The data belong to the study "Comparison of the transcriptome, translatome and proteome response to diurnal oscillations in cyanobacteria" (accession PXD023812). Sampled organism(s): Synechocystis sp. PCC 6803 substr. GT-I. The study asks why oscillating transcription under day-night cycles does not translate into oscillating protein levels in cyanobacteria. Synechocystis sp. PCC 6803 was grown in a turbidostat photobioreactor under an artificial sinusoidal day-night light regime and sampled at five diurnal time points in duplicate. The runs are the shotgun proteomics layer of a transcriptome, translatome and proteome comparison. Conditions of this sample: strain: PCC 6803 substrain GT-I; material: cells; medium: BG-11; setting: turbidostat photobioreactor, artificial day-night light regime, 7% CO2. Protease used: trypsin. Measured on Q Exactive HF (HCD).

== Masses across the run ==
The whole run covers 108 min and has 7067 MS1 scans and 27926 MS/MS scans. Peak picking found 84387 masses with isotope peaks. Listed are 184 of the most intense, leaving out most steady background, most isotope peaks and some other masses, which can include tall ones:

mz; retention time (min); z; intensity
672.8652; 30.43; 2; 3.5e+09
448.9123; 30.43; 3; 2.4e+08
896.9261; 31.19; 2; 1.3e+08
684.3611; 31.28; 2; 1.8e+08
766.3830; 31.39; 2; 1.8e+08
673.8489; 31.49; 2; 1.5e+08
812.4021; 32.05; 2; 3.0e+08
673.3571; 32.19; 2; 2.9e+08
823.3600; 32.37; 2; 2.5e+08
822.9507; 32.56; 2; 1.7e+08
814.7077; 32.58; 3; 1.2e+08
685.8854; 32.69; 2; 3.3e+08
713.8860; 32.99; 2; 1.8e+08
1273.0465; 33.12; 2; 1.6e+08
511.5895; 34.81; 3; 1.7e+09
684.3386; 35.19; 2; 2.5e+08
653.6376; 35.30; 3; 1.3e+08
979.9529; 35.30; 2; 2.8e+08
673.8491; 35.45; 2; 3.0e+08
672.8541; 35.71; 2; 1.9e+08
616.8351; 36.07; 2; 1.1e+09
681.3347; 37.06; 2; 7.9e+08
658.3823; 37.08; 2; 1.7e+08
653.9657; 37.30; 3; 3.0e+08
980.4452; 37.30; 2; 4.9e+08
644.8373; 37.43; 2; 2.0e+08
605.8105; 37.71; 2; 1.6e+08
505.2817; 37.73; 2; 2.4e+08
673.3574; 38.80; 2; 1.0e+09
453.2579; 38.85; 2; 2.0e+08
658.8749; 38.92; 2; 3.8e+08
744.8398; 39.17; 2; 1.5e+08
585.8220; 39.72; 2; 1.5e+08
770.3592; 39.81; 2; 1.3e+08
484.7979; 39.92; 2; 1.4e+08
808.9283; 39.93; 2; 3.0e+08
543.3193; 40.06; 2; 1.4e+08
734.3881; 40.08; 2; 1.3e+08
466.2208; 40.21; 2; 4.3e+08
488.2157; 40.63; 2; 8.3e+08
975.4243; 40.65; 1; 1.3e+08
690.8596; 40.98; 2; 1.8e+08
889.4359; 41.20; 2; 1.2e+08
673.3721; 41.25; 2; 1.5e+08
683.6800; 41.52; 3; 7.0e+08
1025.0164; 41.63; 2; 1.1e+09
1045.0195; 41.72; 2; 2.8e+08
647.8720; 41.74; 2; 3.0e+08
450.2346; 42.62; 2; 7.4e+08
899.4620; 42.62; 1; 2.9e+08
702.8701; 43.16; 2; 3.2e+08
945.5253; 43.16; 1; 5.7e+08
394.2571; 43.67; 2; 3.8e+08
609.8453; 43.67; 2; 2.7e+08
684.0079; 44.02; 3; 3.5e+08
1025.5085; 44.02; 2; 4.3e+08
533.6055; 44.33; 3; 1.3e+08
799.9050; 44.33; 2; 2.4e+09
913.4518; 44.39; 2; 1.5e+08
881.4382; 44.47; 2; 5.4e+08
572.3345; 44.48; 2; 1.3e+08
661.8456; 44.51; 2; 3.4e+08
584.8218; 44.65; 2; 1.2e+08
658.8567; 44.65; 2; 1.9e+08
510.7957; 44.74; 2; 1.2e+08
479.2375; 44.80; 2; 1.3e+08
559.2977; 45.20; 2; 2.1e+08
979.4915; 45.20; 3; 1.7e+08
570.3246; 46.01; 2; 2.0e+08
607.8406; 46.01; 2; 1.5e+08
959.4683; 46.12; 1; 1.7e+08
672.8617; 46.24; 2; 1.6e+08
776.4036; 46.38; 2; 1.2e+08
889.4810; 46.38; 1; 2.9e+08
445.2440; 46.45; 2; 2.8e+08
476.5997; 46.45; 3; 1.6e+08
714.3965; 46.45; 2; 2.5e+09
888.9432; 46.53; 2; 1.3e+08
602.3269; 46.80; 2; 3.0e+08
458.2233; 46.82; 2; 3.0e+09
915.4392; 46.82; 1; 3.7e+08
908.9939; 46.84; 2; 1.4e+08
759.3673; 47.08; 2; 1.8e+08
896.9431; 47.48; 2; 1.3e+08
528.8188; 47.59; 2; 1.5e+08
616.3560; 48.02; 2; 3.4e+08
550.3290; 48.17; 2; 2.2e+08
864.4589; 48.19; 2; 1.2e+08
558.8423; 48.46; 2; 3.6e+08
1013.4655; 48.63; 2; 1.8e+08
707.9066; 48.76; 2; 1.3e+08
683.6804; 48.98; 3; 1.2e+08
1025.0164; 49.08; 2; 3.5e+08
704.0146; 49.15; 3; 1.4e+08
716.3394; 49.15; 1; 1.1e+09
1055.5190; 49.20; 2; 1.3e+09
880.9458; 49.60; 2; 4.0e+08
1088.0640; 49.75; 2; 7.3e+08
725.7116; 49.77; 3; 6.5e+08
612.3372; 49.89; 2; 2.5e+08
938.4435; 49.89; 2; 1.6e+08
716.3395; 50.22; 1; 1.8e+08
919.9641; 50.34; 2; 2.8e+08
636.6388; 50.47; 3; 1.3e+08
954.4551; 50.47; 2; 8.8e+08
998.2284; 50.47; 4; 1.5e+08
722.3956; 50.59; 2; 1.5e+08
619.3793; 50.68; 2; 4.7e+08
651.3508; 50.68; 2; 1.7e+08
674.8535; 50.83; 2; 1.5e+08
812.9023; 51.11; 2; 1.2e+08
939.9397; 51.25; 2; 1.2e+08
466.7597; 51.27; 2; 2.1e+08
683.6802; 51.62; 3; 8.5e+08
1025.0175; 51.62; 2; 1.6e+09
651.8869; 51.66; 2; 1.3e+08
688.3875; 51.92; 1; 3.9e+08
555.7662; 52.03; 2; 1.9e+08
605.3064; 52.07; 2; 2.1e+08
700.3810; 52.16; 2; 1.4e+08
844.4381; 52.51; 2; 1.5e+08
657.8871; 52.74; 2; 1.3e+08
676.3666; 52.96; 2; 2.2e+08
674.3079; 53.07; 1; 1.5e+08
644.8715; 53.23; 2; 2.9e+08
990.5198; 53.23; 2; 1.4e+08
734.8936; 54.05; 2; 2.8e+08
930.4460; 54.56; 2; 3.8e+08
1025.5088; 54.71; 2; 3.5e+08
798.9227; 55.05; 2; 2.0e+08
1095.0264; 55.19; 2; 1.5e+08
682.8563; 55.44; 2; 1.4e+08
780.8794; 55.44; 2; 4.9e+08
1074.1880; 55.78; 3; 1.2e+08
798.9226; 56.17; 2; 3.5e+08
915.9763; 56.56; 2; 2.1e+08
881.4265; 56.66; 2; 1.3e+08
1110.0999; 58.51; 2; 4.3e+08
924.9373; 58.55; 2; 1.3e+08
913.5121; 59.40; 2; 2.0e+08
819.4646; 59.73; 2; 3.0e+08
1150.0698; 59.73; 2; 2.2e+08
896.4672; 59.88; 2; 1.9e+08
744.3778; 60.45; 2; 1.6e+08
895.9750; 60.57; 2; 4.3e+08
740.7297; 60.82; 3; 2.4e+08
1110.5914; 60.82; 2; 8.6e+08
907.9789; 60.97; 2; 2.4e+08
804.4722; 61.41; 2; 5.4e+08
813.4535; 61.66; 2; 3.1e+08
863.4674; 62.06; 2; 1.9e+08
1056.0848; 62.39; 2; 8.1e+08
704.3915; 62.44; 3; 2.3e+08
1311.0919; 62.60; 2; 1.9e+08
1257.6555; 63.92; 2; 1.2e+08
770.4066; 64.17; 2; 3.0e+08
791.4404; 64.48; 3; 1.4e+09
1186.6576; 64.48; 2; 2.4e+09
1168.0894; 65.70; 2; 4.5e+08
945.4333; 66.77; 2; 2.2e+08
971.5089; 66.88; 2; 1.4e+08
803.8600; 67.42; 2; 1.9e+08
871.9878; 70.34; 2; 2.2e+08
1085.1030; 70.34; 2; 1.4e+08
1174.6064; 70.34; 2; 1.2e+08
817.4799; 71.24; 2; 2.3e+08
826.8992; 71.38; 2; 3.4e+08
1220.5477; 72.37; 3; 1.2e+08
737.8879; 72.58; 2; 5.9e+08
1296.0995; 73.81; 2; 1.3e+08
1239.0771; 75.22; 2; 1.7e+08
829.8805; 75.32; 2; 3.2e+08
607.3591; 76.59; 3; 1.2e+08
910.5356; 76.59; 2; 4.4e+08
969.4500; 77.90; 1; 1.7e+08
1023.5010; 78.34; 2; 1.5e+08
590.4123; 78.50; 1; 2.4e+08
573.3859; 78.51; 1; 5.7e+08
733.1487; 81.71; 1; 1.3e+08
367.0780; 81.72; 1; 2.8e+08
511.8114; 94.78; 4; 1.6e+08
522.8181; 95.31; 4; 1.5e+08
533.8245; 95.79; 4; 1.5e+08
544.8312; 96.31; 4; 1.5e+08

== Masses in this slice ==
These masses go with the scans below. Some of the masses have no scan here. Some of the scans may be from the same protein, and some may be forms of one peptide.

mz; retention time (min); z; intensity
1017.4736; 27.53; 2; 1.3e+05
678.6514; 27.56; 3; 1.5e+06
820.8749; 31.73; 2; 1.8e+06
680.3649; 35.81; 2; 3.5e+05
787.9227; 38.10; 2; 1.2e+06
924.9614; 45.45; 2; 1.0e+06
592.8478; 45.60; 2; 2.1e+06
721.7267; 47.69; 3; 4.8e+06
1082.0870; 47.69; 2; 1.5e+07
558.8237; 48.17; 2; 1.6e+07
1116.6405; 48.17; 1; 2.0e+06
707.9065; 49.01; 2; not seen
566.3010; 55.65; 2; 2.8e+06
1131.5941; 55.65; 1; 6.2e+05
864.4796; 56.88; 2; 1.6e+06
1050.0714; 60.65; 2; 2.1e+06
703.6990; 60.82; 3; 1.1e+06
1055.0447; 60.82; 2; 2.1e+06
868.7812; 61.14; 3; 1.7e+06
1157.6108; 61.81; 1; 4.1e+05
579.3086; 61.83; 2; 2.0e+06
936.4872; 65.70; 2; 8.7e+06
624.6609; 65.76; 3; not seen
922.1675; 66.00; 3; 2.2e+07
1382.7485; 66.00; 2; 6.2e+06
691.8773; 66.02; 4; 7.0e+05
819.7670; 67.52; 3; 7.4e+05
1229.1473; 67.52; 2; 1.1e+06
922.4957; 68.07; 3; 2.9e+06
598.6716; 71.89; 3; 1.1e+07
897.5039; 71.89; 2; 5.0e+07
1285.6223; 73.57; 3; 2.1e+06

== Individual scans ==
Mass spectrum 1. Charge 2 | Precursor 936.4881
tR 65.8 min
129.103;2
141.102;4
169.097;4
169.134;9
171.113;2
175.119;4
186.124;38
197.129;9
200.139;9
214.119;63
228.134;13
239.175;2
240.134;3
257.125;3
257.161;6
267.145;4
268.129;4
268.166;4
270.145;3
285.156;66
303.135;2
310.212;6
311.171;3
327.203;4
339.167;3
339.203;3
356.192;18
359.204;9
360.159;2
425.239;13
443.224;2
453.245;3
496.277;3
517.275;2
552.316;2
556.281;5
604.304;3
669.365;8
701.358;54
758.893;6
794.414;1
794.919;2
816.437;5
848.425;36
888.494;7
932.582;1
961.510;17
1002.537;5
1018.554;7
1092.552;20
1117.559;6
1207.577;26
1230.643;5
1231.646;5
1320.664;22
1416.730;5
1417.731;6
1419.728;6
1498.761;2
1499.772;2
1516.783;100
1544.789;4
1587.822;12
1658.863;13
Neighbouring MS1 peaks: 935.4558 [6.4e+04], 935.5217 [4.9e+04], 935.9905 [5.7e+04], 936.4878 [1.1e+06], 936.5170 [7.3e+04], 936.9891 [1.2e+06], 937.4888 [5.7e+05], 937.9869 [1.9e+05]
Candidate sequences:
1) NVAAPVLDMLFPSGTPSR [99%]
Fragment matches:
AP-CO internal: 141.102
AP internal: 169.097
PV-CO internal: 169.134
VA internal: 171.113
y1: 175.119
a2: 186.124
PV internal: 197.129
b2: 214.119
AAP internal: 240.134
a3: 257.161
b3-H2O: 267.145
b3-NH3: 268.129
APV internal: 268.166
b3: 285.156
PVL internal: 310.212
b4-NH3: 339.167
VAAP internal: 339.203
b4: 356.192
y3: 359.204
LDM internal: 360.159
PVLD internal: 425.239
y4-NH3: 443.224
b5: 453.245
y5: 517.275
b6: 552.316
PVLDM internal: 556.281
y6: 604.304
PVLDML internal: 669.365
y7: 701.358
y14^2: 758.893
y15^2: 794.414
y15^2+i: 794.919
y8: 848.425
y9: 961.510
y10: 1092.552
y11: 1207.577
y12: 1320.664
y13: 1419.728
y14-H2O: 1498.761
y14-H2O+i: 1499.772
y14: 1516.783
y15: 1587.822
y16: 1658.863

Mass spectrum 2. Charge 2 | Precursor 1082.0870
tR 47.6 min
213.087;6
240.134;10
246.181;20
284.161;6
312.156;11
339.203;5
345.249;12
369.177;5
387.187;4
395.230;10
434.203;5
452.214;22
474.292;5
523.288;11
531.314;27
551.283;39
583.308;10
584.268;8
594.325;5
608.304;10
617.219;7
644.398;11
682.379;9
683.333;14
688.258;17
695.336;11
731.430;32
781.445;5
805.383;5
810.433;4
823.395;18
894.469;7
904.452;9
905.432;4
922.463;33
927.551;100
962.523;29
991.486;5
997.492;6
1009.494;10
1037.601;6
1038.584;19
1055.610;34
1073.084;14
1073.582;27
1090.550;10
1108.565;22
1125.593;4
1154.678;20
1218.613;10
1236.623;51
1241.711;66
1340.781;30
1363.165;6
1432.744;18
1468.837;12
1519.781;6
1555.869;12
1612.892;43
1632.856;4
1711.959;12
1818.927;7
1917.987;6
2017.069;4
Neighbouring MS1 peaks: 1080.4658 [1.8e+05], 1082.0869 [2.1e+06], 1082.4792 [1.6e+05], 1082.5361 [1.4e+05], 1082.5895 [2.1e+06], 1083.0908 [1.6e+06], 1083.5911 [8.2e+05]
Candidate sequences:
1) [Gln->pyro-Glu]-QKPDVGSQVSVQPVSLGEVVK [99%]
Fragment matches:
PD internal: 213.087
b2: 240.134
y2: 246.181
PVS internal: 284.161
PDV internal: 312.156
y3: 345.249
PDVG internal: 369.177
SLGE internal: 387.187
b4-H2O: 434.203
b4: 452.214
y4: 474.292
a5: 523.288
y5: 531.314
b5: 551.283
PVSLGE internal: 583.308
PDVGSQ internal: 584.268
b6: 608.304
y6: 644.398
b7: 695.336
y7: 731.430
b8-H2O: 805.383
b8: 823.395
a9: 894.469
b9-H2O: 904.452
b9-NH3: 905.432
b9: 922.463
y9: 927.551
y19^2: 962.523
b10-H2O: 991.486
b10: 1009.494
y10-H2O: 1037.601
y10-NH3: 1038.584
y10: 1055.610
parent-H2O^2: 1073.084
parent-NH3^2: 1073.582
b11-H2O: 1090.550
b11: 1108.565
y11: 1154.678
b12-H2O: 1218.613
b12: 1236.623
y12: 1241.711
y13: 1340.781
b14: 1432.744
y14: 1468.837
b15: 1519.781
y15: 1555.869
y16: 1612.892
b16: 1632.856
y17: 1711.959
b18: 1818.927
b19: 1917.987
b20: 2017.069

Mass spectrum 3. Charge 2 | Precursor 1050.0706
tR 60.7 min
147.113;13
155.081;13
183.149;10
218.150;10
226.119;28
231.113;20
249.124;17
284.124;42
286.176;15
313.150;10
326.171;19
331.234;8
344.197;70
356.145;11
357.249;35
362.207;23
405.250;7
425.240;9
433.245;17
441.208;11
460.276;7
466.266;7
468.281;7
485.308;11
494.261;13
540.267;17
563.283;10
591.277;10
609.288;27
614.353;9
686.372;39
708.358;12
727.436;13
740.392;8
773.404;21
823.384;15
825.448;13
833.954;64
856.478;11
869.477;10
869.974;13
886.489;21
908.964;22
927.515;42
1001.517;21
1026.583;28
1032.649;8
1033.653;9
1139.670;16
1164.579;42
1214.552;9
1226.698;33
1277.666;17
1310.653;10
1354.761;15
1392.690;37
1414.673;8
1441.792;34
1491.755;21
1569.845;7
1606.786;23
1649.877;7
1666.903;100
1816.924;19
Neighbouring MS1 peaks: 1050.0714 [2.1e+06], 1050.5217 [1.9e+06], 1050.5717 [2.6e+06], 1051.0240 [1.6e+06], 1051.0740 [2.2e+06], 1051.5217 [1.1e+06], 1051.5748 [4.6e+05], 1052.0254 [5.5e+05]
Candidate sequences:
1) FTLAPQSQSLVAELEQPLK [99%]
Fragment matches:
y1: 147.113
PQ internal: 226.119
b2-H2O: 231.113
b2: 249.124
TLA internal: 286.176
PQS internal: 313.150
b3-H2O: 344.197
y3: 357.249
b3: 362.207
a4: 405.250
b4: 433.245
PQSQ internal: 441.208
y4-NH3: 468.281
y4: 485.308
y5: 614.353
y6: 727.436
y15-NH3^2: 825.448
y15^2: 833.954
y7: 856.478
y16^2: 869.477
y16^2+i: 869.974
y8: 927.515
y9: 1026.583
y10: 1139.670
y11: 1226.698
y12: 1354.761
y13: 1441.792
y14: 1569.845
y15-NH3: 1649.877
y15: 1666.903

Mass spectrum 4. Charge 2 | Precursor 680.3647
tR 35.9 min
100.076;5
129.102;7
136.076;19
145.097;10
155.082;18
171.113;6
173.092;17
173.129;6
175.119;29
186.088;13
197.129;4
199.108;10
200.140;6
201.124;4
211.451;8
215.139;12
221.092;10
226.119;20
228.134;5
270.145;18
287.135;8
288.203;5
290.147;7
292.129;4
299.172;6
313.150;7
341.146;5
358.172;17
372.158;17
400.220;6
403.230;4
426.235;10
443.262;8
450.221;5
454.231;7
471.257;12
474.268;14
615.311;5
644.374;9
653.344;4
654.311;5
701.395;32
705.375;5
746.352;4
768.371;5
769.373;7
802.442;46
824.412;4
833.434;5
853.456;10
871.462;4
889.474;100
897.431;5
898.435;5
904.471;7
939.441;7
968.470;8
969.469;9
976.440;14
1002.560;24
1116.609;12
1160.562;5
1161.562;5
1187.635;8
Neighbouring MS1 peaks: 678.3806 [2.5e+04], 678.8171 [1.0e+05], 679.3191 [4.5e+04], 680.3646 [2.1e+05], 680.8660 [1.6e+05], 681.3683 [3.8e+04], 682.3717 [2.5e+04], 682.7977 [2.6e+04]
Candidate sequences:
1) ATANLSTGGIAIDR [99%]
Fragment matches:
a2: 145.097
b2-H2O: 155.082
GI internal: 171.113
b2: 173.092
LS-CO internal: 173.129
y1: 175.119
AN internal: 186.088
NL-CO internal: 200.140
LS internal: 201.124
b3-H2O: 226.119
NL internal: 228.134
TAN internal: 287.135
y2: 290.147
ANL internal: 299.172
b4-NH3: 341.146
b4: 358.172
TANL internal: 400.220
y3: 403.230
a5: 443.262
b5-NH3: 454.231
b5: 471.257
y4: 474.268
y6: 644.374
y7: 701.395
y8: 802.442
y9-H2O: 871.462
y9: 889.474
y10: 1002.560
y11: 1116.609
y12: 1187.635

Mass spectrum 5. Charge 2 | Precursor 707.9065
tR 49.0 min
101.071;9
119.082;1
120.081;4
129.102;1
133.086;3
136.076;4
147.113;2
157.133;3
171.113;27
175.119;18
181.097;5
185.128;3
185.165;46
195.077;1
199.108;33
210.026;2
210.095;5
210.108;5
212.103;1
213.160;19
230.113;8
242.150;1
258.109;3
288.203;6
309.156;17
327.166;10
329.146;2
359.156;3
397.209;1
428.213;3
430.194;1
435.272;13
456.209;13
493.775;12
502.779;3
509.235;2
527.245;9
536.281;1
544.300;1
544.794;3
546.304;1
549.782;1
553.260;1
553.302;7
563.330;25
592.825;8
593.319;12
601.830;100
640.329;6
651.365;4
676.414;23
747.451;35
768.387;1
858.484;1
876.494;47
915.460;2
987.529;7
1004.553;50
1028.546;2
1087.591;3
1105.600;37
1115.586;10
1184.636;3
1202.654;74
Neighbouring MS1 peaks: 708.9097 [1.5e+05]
Candidate sequences:
1) IVPTQEAIQFIR [99%]
Fragment matches:
imm. Q: 101.071
imm. F: 120.081
AI-CO internal: 157.133
PT-CO internal: 171.113
y1: 175.119
PT-H2O internal: 181.097
AI internal: 185.128
a2: 185.165
PT internal: 199.108
TQ-H2O internal: 212.103
b2: 213.160
TQ internal: 230.113
IQ internal: 242.150
QE internal: 258.109
y2: 288.203
PTQ-H2O internal: 309.156
PTQ internal: 327.166
QEA internal: 329.146
TQE internal: 359.156
TQEA internal: 430.194
y3: 435.272
PTQE internal: 456.209
y8-H2O^2: 493.775
y8^2: 502.779
PTQEA internal: 527.245
y9-H2O^2: 544.300
y9-NH3^2: 544.794
y4-NH3: 546.304
y9^2: 553.302
y4: 563.330
y10-H2O^2: 592.825
y10-NH3^2: 593.319
y10^2: 601.830
PTQEAI internal: 640.329
y11^2: 651.365
y5: 676.414
y6: 747.451
y7-H2O: 858.484
y7: 876.494
y8-NH3: 987.529
y8: 1004.553
y9-H2O: 1087.591
y9: 1105.600
y10-H2O: 1184.636
y10: 1202.654

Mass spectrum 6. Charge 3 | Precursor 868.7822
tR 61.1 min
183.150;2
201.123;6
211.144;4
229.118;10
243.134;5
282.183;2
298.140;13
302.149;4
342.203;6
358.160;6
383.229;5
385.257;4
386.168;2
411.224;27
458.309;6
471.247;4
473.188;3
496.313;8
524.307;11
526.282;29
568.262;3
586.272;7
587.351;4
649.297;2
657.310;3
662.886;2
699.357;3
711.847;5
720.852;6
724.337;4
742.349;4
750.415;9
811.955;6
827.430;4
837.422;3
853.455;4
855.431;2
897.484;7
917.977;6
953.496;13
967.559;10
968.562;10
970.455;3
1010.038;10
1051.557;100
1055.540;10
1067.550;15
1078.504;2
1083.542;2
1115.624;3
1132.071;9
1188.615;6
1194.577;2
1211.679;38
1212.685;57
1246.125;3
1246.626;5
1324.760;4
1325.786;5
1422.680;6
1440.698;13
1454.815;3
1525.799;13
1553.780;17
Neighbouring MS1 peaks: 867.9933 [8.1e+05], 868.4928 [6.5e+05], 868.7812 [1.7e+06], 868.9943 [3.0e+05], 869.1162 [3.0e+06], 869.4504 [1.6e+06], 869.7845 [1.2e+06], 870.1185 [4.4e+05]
Candidate sequences:
1) LDLEDLAERPSNSIPGFYEGLIR [99%]
Fragment matches:
IP-CO internal: 183.150
a2: 201.123
IP internal: 211.144
b2: 229.118
LE internal: 243.134
PGF internal: 302.149
b3: 342.203
DLE internal: 358.160
PSNS internal: 386.168
y4: 458.309
b4: 471.247
DLED internal: 473.188
y9^2: 526.282
b5-H2O: 568.262
b5: 586.272
y5: 587.351
b6: 699.357
b13-H2O^2: 711.847
b13^2: 720.852
y6: 750.415
y15^2: 853.455
y7: 897.484
y16^2: 917.977
y17^2: 953.496
y18^2: 1010.038
y9: 1051.557
b9: 1055.540
y19^2: 1067.550
y20^2: 1132.071
y21^2: 1188.615
y22^2: 1246.125
y22^2+i: 1246.626
b13-H2O: 1422.680
b13: 1440.698
b14: 1553.780

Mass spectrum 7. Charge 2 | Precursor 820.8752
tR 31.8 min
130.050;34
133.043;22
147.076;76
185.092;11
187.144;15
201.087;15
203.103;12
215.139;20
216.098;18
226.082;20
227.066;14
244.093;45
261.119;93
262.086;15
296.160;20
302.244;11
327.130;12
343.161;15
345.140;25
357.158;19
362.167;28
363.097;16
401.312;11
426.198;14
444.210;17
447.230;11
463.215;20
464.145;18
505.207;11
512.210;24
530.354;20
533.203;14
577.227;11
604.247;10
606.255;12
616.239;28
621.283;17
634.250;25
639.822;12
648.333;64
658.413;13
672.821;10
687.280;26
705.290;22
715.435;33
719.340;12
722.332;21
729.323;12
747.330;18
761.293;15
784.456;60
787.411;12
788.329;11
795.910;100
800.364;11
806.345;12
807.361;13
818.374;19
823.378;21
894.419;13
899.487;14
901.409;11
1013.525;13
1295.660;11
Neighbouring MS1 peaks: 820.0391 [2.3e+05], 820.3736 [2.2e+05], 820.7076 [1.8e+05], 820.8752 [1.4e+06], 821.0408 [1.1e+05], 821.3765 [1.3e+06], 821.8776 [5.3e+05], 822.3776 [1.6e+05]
Candidate sequences:
1) ITC[Carbamidomethyl]SDGLATTGTTTNQ [99%]
Fragment matches:
y1-NH3: 130.050
imm. C(cam): 133.043
y1: 147.076
TT-H2O internal: 185.092
a2: 187.144
TT internal: 203.103
b2: 215.139
TN internal: 216.098
y2-NH3: 244.093
y2: 261.119
TC[Carbamidomethyl] internal: 262.086
y3-NH3: 345.140
b3-H2O: 357.158
y3: 362.167
C[Carbamidomethyl]SD internal: 363.097
y4: 463.215
TC[Carbamidomethyl]SD internal: 464.145
b5: 577.227
a6: 606.255
b6-H2O: 616.239
y6: 621.283
b6: 634.250
a7: 719.340
y7: 722.332
b7-H2O: 729.323
b7: 747.330
b8-H2O: 800.364
y8-NH3: 806.345
b8: 818.374
y8: 823.378
y9: 894.419
b9-H2O: 901.409

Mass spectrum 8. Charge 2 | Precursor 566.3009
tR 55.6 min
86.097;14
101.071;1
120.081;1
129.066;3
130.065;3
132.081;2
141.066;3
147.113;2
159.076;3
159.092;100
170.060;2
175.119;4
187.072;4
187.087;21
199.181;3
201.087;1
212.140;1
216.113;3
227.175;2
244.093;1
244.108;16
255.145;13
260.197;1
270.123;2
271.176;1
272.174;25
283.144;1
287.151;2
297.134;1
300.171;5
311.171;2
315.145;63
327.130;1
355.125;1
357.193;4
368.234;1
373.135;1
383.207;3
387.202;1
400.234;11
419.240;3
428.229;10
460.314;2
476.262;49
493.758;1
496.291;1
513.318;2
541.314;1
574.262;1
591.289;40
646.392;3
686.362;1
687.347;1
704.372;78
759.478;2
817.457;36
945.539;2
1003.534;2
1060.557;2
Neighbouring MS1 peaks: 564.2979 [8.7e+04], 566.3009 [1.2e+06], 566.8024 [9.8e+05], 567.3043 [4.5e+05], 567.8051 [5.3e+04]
Candidate sequences:
1) AGWILDGFPR [99%]
Fragment matches:
imm. L/I: 86.097
a2: 101.071
imm. F: 120.081
b2: 129.066
imm. W: 159.092
y1: 175.119
IL-CO internal: 199.181
GW-CO internal: 216.113
IL internal: 227.175
GW internal: 244.108
y2-NH3: 255.145
y2: 272.174
a3: 287.151
b3-H2O: 297.134
WI internal: 300.171
b3: 315.145
GWI internal: 357.193
a4: 400.234
y3: 419.240
b4: 428.229
y4: 476.262
y8-NH3^2: 493.758
a5: 513.318
b5: 541.314
y5-NH3: 574.262
y5: 591.289
y6-H2O: 686.362
y6-NH3: 687.347
y6: 704.372
y7: 817.457
y8: 1003.534
y9: 1060.557

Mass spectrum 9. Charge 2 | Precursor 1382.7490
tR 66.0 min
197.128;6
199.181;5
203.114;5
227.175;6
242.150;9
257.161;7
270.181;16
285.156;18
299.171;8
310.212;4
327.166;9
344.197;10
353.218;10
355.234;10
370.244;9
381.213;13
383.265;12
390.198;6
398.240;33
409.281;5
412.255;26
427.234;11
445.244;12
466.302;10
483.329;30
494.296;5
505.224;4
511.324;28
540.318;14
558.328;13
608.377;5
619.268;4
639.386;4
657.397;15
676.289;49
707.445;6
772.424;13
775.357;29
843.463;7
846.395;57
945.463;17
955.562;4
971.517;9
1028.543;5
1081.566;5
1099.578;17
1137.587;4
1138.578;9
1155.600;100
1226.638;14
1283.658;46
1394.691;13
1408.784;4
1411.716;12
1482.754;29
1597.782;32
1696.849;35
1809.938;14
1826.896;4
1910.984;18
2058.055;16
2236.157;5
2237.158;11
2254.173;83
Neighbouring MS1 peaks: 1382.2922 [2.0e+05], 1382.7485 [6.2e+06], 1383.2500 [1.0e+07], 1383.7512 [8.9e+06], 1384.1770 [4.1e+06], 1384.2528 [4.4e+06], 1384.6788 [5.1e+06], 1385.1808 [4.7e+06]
Candidate sequences:
1) ILQGVPVFTIVDAQGAPLVAVGNDNEK [99%]
Fragment matches:
VP internal: 197.128
a2: 199.181
b2: 227.175
LQ internal: 242.150
VAV internal: 270.181
QGV internal: 285.156
LQG internal: 299.171
PLV internal: 310.212
PVF internal: 344.197
GVPV internal: 353.218
b3: 355.234
LVAV internal: 383.265
y3: 390.198
LQGV internal: 398.240
b4: 412.255
PVFT internal: 445.244
a5: 483.329
b5-NH3: 494.296
y4: 505.224
b5: 511.324
PVFTI internal: 558.328
b6: 608.377
y5: 619.268
PVFTIV internal: 657.397
y6: 676.289
b7: 707.445
y7: 775.357
y8: 846.395
y9: 945.463
b9: 955.562
y11-H2O: 1137.587
y11-NH3: 1138.578
y11: 1155.600
y12: 1226.638
y13: 1283.658
y14-NH3: 1394.691
y14: 1411.716
y15: 1482.754
y16: 1597.782
y17: 1696.849
y18: 1809.938
y19: 1910.984
y20: 2058.055
y22-H2O: 2236.157
y22-NH3: 2237.158
y22: 2254.173

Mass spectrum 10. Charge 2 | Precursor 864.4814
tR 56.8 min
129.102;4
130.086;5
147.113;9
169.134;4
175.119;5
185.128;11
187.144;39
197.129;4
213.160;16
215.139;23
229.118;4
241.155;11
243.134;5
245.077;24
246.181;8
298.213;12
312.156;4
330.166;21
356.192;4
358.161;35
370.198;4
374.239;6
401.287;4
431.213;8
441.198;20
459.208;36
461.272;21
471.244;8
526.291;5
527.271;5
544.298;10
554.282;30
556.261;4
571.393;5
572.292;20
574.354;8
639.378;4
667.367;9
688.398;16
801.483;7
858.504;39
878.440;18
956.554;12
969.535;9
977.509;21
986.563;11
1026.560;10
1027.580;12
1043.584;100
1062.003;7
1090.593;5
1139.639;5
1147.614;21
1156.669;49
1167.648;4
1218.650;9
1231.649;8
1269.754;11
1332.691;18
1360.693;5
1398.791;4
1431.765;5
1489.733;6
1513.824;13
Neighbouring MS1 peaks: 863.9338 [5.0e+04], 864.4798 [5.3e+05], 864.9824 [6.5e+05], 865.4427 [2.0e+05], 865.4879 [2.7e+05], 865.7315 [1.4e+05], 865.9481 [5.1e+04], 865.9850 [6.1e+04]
Candidate sequences:
1) TIDELLGQGLNLSQVK [99%]
Fragment matches:
y1-H2O: 129.102
y1-NH3: 130.086
y1: 147.113
a2: 187.144
b2-H2O: 197.129
b2: 215.139
ID internal: 229.118
EL internal: 243.134
DE internal: 245.077
y2: 246.181
b3-H2O: 312.156
b3: 330.166
LGQG internal: 356.192
IDE internal: 358.161
y3: 374.239
a4: 431.213
b4-H2O: 441.198
b4: 459.208
y4: 461.272
IDEL internal: 471.244
a5: 544.298
b5-H2O: 554.282
b5: 572.292
y5: 574.354
b6-H2O: 667.367
y6: 688.398
y7: 801.483
y8: 858.504
y9-NH3: 969.535
y9: 986.563
y10-NH3: 1026.560
y10: 1043.584
y11-NH3: 1139.639
y11: 1156.669
y12: 1269.754
y13: 1398.791
y14: 1513.824
Probable co-eluting peptide: IALVNAGIVGMTVSEVR (2+), giving y1 175.119, b2 185.128, b3 298.213, b7 639.378, y8 878.440, y9 977.509, y10 1090.593, y11 1147.614, y12 1218.650, y13 1332.691, y14 1431.765

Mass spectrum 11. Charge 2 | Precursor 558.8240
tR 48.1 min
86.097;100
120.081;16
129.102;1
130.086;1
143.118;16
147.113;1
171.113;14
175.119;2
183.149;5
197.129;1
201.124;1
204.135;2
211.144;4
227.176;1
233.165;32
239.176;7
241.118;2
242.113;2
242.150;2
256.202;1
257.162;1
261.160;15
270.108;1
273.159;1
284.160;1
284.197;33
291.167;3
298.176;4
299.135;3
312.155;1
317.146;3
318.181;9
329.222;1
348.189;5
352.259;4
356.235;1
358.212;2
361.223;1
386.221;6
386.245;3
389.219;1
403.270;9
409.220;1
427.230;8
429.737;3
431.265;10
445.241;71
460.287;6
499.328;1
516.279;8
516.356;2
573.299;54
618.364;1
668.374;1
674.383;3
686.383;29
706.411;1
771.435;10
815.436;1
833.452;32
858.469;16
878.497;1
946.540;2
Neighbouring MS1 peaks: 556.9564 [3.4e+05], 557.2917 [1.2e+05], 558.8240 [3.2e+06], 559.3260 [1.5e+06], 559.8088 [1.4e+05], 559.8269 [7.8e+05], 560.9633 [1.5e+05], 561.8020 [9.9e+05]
Candidate sequences:
1) GLIFLGAPGSGK [99%]
Fragment matches:
imm. L/I: 86.097
imm. F: 120.081
y1-H2O: 129.102
y1-NH3: 130.086
a2: 143.118
y1: 147.113
b2: 171.113
y2: 204.135
LI internal: 227.176
IF-CO internal: 233.165
PGS internal: 242.113
LGA internal: 242.150
a3: 256.202
IF internal: 261.160
y3-H2O: 273.159
b3: 284.197
y3: 291.167
PGSG internal: 299.135
FLG internal: 318.181
y4: 348.189
FLGA internal: 389.219
a4: 403.270
y5-H2O: 427.230
b4: 431.265
y5: 445.241
y6: 516.279
y7: 573.299
y8-H2O: 668.374
y8: 686.383
y9-H2O: 815.436
y9: 833.452
y10: 946.540

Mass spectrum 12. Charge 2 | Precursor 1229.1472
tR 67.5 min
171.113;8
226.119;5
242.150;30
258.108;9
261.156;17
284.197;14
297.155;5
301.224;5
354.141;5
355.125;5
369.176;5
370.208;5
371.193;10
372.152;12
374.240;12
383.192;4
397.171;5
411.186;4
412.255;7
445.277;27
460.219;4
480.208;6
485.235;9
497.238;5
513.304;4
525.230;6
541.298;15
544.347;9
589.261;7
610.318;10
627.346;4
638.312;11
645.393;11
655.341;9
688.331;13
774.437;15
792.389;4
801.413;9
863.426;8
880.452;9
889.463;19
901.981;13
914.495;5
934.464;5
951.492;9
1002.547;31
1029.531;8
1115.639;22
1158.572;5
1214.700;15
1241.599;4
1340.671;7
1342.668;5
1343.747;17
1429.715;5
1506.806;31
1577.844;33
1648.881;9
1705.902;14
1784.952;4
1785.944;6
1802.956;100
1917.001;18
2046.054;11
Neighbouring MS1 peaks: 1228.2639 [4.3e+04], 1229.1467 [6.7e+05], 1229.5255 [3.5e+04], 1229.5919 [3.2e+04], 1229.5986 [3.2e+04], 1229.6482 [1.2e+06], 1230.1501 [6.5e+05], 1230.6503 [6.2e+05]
Candidate sequences:
1) GILQENPGAAYEVILDETVALNK [99%]
Fragment matches:
b2: 171.113
PGA internal: 226.119
LQ internal: 242.150
QE internal: 258.108
y2: 261.156
b3: 284.197
PGAA internal: 297.155
QEN-H2O internal: 354.141
LQE internal: 371.193
QEN internal: 372.152
y3: 374.240
b4: 412.255
y4: 445.277
PGAAY internal: 460.219
LQEN internal: 485.235
a5: 513.304
b5: 541.298
y5: 544.347
PGAAYE internal: 589.261
a6: 627.346
b6-NH3: 638.312
y6: 645.393
b6: 655.341
y7: 774.437
b8-NH3: 792.389
b9-NH3: 863.426
b9: 880.452
y8: 889.463
y17^2: 901.981
b10-NH3: 934.464
b10: 951.492
y9: 1002.547
y10: 1115.639
y11: 1214.700
b13: 1342.668
y12: 1343.747
y13: 1506.806
y14: 1577.844
y15: 1648.881
y16: 1705.902
y17-H2O: 1784.952
y17-NH3: 1785.944
y17: 1802.956
y18: 1917.001
y19: 2046.054

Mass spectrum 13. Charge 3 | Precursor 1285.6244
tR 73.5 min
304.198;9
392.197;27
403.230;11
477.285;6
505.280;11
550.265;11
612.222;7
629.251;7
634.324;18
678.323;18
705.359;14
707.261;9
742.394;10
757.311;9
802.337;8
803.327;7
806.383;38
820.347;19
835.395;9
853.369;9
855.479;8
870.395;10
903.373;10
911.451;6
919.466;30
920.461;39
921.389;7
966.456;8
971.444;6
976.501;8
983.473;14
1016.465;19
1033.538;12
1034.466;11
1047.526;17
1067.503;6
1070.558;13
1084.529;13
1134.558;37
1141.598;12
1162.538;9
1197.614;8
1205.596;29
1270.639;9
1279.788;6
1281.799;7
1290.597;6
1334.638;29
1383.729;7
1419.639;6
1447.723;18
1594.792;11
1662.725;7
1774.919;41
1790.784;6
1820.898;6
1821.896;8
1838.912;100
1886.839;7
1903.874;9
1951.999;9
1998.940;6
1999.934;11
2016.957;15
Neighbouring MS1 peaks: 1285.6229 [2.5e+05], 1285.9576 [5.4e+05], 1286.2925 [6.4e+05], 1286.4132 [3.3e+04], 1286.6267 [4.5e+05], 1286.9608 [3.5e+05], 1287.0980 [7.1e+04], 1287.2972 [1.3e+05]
Candidate sequences:
1) GGEDQGYLTIQQENEQIIPFFLEASQIQQM[Oxidation]VER [99%]
Fragment matches:
PFF internal: 392.197
y3: 403.230
IPFF internal: 505.280
y4: 550.265
PFFLE internal: 634.324
y5: 678.323
PFFLEA internal: 705.359
b7: 707.261
b8-H2O: 802.337
b8-NH3: 803.327
y6: 806.383
b8: 820.347
y15-NH3^2: 911.451
y7: 919.466
b9: 921.389
y16^2: 976.501
b10-H2O: 1016.465
y8: 1047.526
y9-CH4SO: 1070.558
y9: 1134.558
y10-CH4SO: 1141.598
b11: 1162.538
y10: 1205.596
y11-CH4SO: 1270.639
b12: 1290.597
y11: 1334.638
y12-CH4SO: 1383.729
b13: 1419.639
y12: 1447.723
y13: 1594.792
b15: 1662.725
y15-CH4SO: 1774.919
b16: 1790.784
y15-H2O: 1820.898
y15-NH3: 1821.896
y15: 1838.912
b17-NH3: 1886.839
b17: 1903.874
y16: 1951.999
b18-H2O: 1998.940
b18-NH3: 1999.934
b18: 2016.957

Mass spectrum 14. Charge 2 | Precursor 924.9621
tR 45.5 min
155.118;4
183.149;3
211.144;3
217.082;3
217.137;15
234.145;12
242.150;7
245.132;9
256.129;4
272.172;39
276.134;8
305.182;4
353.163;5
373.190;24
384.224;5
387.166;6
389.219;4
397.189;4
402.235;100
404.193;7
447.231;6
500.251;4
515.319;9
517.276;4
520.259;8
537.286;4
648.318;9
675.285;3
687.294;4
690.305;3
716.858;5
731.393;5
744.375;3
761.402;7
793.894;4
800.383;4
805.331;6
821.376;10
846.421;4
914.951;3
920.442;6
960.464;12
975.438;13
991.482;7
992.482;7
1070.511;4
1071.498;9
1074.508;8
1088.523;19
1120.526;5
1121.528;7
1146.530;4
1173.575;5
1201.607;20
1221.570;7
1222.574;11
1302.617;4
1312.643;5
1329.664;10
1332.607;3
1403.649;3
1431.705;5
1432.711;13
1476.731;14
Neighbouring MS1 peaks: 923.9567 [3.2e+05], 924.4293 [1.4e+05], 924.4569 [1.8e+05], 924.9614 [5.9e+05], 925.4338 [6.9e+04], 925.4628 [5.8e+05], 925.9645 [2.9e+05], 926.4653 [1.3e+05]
Candidate sequences:
1) MLQFQIQNDSEIPASK [99%]
Fragment matches:
IP-CO internal: 183.149
IP internal: 211.144
SE internal: 217.082
a2: 217.137
y2: 234.145
LQ internal: 242.150
b2: 245.132
PAS internal: 256.129
QF internal: 276.134
y3: 305.182
b3: 373.190
y4-H2O: 384.224
LQF internal: 389.219
y4: 402.235
QFQ internal: 404.193
y5: 515.319
LQFQ internal: 517.276
b4: 520.259
b5: 648.318
y7: 731.393
b6-NH3: 744.375
b6: 761.402
y14-H2O^2: 793.894
y8: 846.421
y9: 960.464
y10-H2O: 1070.511
y10-NH3: 1071.498
y10: 1088.523
y11: 1201.607
y12-NH3: 1312.643
y12: 1329.664
y13: 1476.731

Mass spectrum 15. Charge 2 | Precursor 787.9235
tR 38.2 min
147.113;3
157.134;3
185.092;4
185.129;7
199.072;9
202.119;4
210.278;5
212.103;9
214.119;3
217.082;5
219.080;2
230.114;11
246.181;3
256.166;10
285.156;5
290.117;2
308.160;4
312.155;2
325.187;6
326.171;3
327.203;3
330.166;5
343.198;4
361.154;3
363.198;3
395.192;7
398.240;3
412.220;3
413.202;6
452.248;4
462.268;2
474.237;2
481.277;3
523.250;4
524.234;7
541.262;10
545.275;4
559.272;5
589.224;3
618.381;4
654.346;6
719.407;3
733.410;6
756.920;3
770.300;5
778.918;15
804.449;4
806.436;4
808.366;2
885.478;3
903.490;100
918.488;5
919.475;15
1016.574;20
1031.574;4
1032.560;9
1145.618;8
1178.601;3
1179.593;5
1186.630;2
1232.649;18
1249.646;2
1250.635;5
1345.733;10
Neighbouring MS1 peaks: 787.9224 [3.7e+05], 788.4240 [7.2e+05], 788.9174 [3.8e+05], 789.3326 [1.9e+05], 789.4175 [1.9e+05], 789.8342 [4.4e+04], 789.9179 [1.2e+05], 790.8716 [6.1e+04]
Candidate sequences:
1) QTLSELPSGTVVTSR [99%]
Fragment matches:
PS internal: 185.092
SE-H2O internal: 199.072
a2: 202.119
b2-H2O: 212.103
SE internal: 217.082
b2: 230.114
LSE-H2O internal: 312.155
b3-H2O: 325.187
b3-NH3: 326.171
LSE internal: 330.166
b3: 343.198
y3: 363.198
b4-H2O: 412.220
b4-NH3: 413.202
y9^2: 452.248
y4: 462.268
b5-H2O: 541.262
b5: 559.272
b6-H2O: 654.346
y7: 719.407
parent-H2O^2: 778.918
y8: 806.436
y9-H2O: 885.478
y9: 903.490
y10: 1016.574
y11: 1145.618
y12: 1232.649
y13: 1345.733

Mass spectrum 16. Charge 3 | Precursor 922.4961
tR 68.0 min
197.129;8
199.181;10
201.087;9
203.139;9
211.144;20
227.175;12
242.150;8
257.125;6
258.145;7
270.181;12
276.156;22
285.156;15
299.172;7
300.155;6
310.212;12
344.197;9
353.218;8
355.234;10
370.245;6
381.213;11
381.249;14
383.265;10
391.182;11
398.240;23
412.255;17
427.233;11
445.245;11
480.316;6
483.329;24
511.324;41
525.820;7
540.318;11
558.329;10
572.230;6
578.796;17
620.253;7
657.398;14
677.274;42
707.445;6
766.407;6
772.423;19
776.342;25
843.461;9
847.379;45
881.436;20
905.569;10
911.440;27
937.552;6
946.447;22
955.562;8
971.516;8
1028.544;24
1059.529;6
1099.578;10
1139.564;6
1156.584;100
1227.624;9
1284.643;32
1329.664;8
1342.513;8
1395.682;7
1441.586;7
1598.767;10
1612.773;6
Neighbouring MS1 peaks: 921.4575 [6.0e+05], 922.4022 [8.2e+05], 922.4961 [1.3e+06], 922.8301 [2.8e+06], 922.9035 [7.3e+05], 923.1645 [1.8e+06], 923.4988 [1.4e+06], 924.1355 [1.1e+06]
Relative to scan 9, this peptide measures about 0.98 Da heavier. Shared peaks include that scan's b2, b3, b4, b5, b7 and b9. Shifted by that mass: that scan's y3 to 391.182, y5 to 620.253, y6 to 677.274, y7 to 776.342, y8 to 847.379.
Candidate sequences:
1) ILQGVPVFTIVDAQGAPLVAVGNDN[Deamidated]EK [98%]
Fragment matches:
VP internal: 197.129
a2: 199.181
PL internal: 211.144
b2: 227.175
LQ internal: 242.150
AQG internal: 257.125
y2-H2O: 258.145
VAV internal: 270.181
y2: 276.156
QGV internal: 285.156
LQG internal: 299.172
PLV internal: 310.212
PVF internal: 344.197
GVPV internal: 353.218
b3: 355.234
APLV internal: 381.249
LVAV internal: 383.265
y3: 391.182
LQGV internal: 398.240
b4: 412.255
PVFT internal: 445.245
PLVAV internal: 480.316
a5: 483.329
b5: 511.324
PVFTI internal: 558.329
y11^2: 578.796
y5: 620.253
PVFTIV internal: 657.398
y6: 677.274
b7: 707.445
y7: 776.342
y8: 847.379
b9-H2O: 937.552
y9: 946.447
b9: 955.562
y10: 1059.529
y11-NH3: 1139.564
y11: 1156.584
y12: 1227.624
y13: 1284.643
y14-NH3: 1395.682
y16: 1598.767

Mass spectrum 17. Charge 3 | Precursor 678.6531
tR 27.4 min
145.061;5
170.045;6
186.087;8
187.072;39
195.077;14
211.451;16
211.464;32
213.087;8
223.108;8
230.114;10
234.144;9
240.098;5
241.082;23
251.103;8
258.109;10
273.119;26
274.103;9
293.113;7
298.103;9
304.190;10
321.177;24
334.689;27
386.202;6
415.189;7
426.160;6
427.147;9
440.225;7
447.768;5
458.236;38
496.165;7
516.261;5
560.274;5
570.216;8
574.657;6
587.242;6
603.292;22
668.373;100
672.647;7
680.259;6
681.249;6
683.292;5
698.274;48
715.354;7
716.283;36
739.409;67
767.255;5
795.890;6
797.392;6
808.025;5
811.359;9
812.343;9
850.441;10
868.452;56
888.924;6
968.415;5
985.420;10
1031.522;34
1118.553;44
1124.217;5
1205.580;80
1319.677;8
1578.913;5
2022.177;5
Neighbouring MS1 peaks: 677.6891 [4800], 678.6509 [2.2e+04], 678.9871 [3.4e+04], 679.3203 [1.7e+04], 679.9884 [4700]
Candidate sequences:
1) QEGESGQISSYEAPIHSSK [99%]
Fragment matches:
SG internal: 145.061
GQ internal: 186.087
EG internal: 187.072
SY-CO internal: 223.108
a2: 230.114
y2: 234.144
b2-H2O: 240.098
b2-NH3: 241.082
SY internal: 251.103
b2: 258.109
SGQ internal: 273.119
GES internal: 274.103
YE internal: 293.113
b3-NH3: 298.103
y3: 321.177
y6^2: 334.689
SGQI internal: 386.202
b4-H2O: 426.160
b4-NH3: 427.147
y4-H2O: 440.225
y4: 458.236
y9^2: 516.261
b6-H2O: 570.216
y11^2: 603.292
y6: 668.373
parent-H2O^3: 672.647
b7-H2O: 698.274
y13-NH3^2: 715.354
b7: 716.283
y7: 739.409
y15^2: 795.890
b8-H2O: 811.359
b8-NH3: 812.343
y8-H2O: 850.441
y8: 868.452
y17^2: 888.924
b10-H2O: 985.420
y9: 1031.522
y10: 1118.553
y11: 1205.580

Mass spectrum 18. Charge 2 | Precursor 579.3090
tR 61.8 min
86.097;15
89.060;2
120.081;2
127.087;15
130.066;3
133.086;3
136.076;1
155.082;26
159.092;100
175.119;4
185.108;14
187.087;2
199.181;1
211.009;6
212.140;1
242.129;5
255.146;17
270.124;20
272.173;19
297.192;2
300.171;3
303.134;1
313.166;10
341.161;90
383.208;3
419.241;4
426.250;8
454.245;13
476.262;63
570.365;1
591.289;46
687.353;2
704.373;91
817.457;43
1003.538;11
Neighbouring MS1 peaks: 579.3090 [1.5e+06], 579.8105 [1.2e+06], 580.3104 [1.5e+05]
Compared with scan 8, the neutral mass is about 26.02 Da heavier. Shared peaks include scan 8's y1, y2, y3, y4, y5, y6, y7 and y8. Shifted by that mass: that scan's b2 to 155.082, b3 to 341.161, b4 to 454.245.
Candidate sequences:
1) [Delta:H(2)C(2)]-AGWILDGFPR [90%]
Fragment matches:
imm. L/I: 86.097
imm. F: 120.081
a2: 127.087
b2: 155.082
imm. W: 159.092
y1: 175.119
y2-NH3: 255.146
y2: 272.173
WI internal: 300.171
a3: 313.166
b3: 341.161
y3: 419.241
a4: 426.250
b4: 454.245
y4: 476.262
y5: 591.289
y6-NH3: 687.353
y6: 704.373
y7: 817.457
y8: 1003.538

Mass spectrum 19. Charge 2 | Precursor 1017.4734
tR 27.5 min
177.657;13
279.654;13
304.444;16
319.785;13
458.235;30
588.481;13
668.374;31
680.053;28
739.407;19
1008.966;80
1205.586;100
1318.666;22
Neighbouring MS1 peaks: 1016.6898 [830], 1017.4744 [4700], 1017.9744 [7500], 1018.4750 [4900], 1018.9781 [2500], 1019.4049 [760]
The same neutral mass as scan 17, at another charge and at about the same time. The peaks in common include that scan's y4, y6, y7 and y11.
Candidate sequences:
1) QEGESGQISSYEAPIHSSK [90%]
Fragment matches:
y4: 458.235
y6: 668.374
y7: 739.407
parent-NH3^2: 1008.966
y11: 1205.586
y12: 1318.666

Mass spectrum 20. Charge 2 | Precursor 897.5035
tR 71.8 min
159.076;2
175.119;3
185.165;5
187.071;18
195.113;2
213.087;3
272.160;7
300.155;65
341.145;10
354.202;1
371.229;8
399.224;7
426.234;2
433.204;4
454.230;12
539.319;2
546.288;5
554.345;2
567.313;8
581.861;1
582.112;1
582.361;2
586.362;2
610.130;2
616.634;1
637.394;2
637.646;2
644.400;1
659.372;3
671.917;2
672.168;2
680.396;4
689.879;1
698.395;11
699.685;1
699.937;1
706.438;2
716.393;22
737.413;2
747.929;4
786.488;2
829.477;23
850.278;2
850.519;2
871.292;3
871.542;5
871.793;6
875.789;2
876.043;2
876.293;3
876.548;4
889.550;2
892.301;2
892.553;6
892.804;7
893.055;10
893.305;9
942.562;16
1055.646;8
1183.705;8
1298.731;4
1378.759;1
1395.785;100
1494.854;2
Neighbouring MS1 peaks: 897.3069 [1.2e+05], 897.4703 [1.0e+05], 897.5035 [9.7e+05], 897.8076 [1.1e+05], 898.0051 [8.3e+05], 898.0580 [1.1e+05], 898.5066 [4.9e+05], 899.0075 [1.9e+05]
Candidate sequences:
1) GELVPDQLILGLIEER [99%]
Fragment matches:
a2: 159.076
y1: 175.119
b2: 187.071
PD internal: 213.087
a3: 272.160
b3: 300.155
PDQ internal: 341.145
a4: 371.229
b4: 399.224
y3: 433.204
PDQL internal: 454.230
y4: 546.288
PDQLI internal: 567.313
y5: 659.372
PDQLIL internal: 680.396
y12-NH3^2: 689.879
y12^2: 698.395
y6: 716.393
y13^2: 747.929
y7: 829.477
y8: 942.562
y9: 1055.646
y10: 1183.705
y11: 1298.731
y12-NH3: 1378.759
y12: 1395.785
y13: 1494.854

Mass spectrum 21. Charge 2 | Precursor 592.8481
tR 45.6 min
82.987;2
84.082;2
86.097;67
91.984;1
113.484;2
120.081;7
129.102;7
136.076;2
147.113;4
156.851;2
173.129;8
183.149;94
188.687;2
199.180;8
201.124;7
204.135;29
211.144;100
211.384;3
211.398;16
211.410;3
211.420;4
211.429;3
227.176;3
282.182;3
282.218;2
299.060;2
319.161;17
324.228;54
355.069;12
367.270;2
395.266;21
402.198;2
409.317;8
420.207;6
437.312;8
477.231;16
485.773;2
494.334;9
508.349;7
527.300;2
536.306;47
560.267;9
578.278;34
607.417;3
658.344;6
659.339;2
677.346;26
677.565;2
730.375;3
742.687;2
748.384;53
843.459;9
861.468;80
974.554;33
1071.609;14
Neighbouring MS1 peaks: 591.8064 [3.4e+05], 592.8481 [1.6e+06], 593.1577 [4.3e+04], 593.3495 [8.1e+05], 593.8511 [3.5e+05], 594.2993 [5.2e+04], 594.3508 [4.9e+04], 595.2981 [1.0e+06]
Candidate sequences:
1) IPILAVTGTN[Deamidated]GK [99%]
Fragment matches:
imm. K-NH3: 84.082
imm. L/I: 86.097
y1-H2O: 129.102
y1: 147.113
VT-CO internal: 173.129
a2: 183.149
IL-CO internal: 199.180
VT internal: 201.124
y2: 204.135
b2: 211.144
IL internal: 227.176
y3: 319.161
b3: 324.228
PILA internal: 395.266
y4-H2O: 402.198
a4: 409.317
y4: 420.207
b4: 437.312
y5: 477.231
PILAV internal: 494.334
b5: 508.349
y11-H2O^2: 527.300
y11^2: 536.306
y6-H2O: 560.267
y6: 578.278
b6: 607.417
y7-H2O: 659.339
y7: 677.346
y8-H2O: 730.375
y8: 748.384
y9-H2O: 843.459
y9: 861.468
y10: 974.554
y11: 1071.609

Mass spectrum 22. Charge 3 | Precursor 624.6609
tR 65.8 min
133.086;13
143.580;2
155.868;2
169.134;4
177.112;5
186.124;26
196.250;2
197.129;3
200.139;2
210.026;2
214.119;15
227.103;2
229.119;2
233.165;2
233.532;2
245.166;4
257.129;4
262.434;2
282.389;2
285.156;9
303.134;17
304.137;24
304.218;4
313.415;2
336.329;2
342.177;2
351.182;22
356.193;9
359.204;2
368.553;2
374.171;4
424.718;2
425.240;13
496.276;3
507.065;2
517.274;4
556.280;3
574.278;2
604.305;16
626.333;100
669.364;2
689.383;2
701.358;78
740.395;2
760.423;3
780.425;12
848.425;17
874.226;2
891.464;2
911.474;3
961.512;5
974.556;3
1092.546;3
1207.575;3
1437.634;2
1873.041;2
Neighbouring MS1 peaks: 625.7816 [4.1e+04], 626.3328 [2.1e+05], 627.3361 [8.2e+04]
Same neutral mass as scan 1, in a different charge state and at about the same time. The peaks in common include scan 1's y3, y5, y6, y7, y8, y9, y10 and y11.
Candidate sequences:
1) NVAAPVLDMLFPSGTPSR [99%]
Fragment matches:
PV-CO internal: 169.134
a2: 186.124
PV internal: 197.129
b2: 214.119
LD internal: 229.119
b3: 285.156
y3-NH3: 342.177
y7^2: 351.182
b4: 356.193
y3: 359.204
y8^2: 424.718
PVLD internal: 425.240
y5: 517.274
PVLDM internal: 556.280
y6: 604.305
PVLDML internal: 669.364
y7: 701.358
b8: 780.425
y8: 848.425
b9: 911.474
y9: 961.512
y10: 1092.546
y11: 1207.575

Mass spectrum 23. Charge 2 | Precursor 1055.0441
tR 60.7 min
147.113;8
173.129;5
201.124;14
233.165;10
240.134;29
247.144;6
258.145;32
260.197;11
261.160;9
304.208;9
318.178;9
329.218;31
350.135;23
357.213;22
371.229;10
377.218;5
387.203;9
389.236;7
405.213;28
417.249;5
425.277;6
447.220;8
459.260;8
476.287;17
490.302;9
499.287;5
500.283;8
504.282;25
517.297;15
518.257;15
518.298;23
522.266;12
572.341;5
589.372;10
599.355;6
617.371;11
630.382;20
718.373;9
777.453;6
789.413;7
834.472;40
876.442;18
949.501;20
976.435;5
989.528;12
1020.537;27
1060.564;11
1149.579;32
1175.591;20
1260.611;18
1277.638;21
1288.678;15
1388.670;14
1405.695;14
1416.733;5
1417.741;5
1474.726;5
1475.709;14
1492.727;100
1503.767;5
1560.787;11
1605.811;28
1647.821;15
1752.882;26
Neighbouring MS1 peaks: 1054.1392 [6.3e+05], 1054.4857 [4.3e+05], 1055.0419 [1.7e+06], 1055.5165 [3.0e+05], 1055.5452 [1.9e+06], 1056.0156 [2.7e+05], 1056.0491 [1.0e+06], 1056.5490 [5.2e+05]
Candidate sequences:
1) VTGVFISQQEAN[Deamidated]GFLQELK [99%]
Fragment matches:
y1: 147.113
a2: 173.129
b2: 201.124
FI-CO internal: 233.165
b3-H2O: 240.134
VF internal: 247.144
b3: 258.145
y2: 260.197
FI internal: 261.160
a4: 329.218
b4: 357.213
y3-H2O: 371.229
y3: 389.236
TGVF internal: 405.213
GVFI internal: 417.249
a5: 476.287
y4-H2O: 499.287
b5: 504.282
y4: 517.297
a6: 589.372
b6-H2O: 599.355
b6: 617.371
y5: 630.382
y6: 777.453
y7: 834.472
y8: 949.501
y9: 1020.537
y10: 1149.579
y11-NH3: 1260.611
y11: 1277.638
y12-NH3: 1388.670
y12: 1405.695
y13-H2O: 1474.726
y13-NH3: 1475.709
y13: 1492.727
y14: 1605.811
y15: 1752.882

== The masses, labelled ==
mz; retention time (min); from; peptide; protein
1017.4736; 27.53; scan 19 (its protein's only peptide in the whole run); QEGESGQISSYEAPIHSSK; rplX (rests on one peptide)
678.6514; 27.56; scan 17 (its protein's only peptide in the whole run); QEGESGQISSYEAPIHSSK; rplX (rests on one peptide)
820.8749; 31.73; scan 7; ITC[Carbamidomethyl]SDGLATTGTTTNQ; Slr1800 protein (P72814)
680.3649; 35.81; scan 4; ATANLSTGGIAIDR; cphA
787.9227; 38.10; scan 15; QTLSELPSGTVVTSR; Sll1961 protein (P73804)
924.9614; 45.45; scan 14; MLQFQIQNDSEIPASK; Sll1961 protein (P73804)
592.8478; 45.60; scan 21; IPILAVTGTN[Deamidated]GK; cphA
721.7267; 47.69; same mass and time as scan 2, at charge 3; [Gln->pyro-Glu]-QKPDVGSQVSVQPVSLGEVVK; Slr0924 protein (Q55386)
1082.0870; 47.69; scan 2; [Gln->pyro-Glu]-QKPDVGSQVSVQPVSLGEVVK; Slr0924 protein (Q55386)
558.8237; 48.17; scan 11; GLIFLGAPGSGK; adk1
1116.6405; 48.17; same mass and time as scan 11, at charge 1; GLIFLGAPGSGK; adk1
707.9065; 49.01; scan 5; IVPTQEAIQFIR; Slr0924 protein (Q55386)
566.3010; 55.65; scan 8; AGWILDGFPR; adk1
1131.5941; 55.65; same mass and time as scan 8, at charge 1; AGWILDGFPR; adk1
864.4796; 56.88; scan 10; TIDELLGQGLNLSQVK; Sll1961 protein (P73804)
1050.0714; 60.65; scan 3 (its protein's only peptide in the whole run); FTLAPQSQSLVAELEQPLK; Slr2105 protein (P73934) (rests on one peptide)
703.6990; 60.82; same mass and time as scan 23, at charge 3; VTGVFISQQEAN[Deamidated]GFLQELK; Slr0924 protein (Q55386)
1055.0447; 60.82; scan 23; VTGVFISQQEAN[Deamidated]GFLQELK; Slr0924 protein (Q55386)
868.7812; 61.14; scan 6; LDLEDLAERPSNSIPGFYEGLIR; cphA
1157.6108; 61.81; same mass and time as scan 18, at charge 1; [Delta:H(2)C(2)]-AGWILDGFPR; adk1
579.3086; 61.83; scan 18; [Delta:H(2)C(2)]-AGWILDGFPR; adk1
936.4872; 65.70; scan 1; NVAAPVLDMLFPSGTPSR; cphA
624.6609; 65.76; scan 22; NVAAPVLDMLFPSGTPSR; cphA
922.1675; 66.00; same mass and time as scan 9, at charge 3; ILQGVPVFTIVDAQGAPLVAVGNDNEK; Slr0924 protein (Q55386)
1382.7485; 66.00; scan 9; ILQGVPVFTIVDAQGAPLVAVGNDNEK; Slr0924 protein (Q55386)
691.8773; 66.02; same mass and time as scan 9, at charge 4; ILQGVPVFTIVDAQGAPLVAVGNDNEK; Slr0924 protein (Q55386)
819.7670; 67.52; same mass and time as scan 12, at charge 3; GILQENPGAAYEVILDETVALNK; cphA
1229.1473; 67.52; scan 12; GILQENPGAAYEVILDETVALNK; cphA
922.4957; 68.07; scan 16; ILQGVPVFTIVDAQGAPLVAVGNDN[Deamidated]EK; Slr0924 protein (Q55386)
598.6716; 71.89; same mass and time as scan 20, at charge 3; GELVPDQLILGLIEER; adk1
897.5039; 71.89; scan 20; GELVPDQLILGLIEER; adk1
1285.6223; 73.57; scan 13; GGEDQGYLTIQQENEQIIPFFLEASQIQQM[Oxidation]VER; Slr0924 protein (Q55386)

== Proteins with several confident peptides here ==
- Scans 1, 4, 6, 12, 21 and 22: 5 peptides of Cyanophycin synthetase (cphA, P73833). These scans cover residues 27-49, 391-404, 470-499 and 819-841 of its 873 residues.
- Scans 2, 5, 9, 13, 16 and 23: 5 peptides of Slr0924 protein (slr0924, Q55386). These scans cover residues 84-129, 131-151, 196-228 and 267-278 of its 286 residues.
- Scans 8, 11, 18 and 20: 3 peptides of Adenylate kinase 1 (adk1, P73302). These scans cover residues 6-17, 60-75 and 83-92 of its 187 residues.
- Scans 10, 14 and 15: 3 peptides of Sll1961 protein (sll1961, P73804). These scans cover residues 46-61, 151-166 and 220-234 of its 388 residues.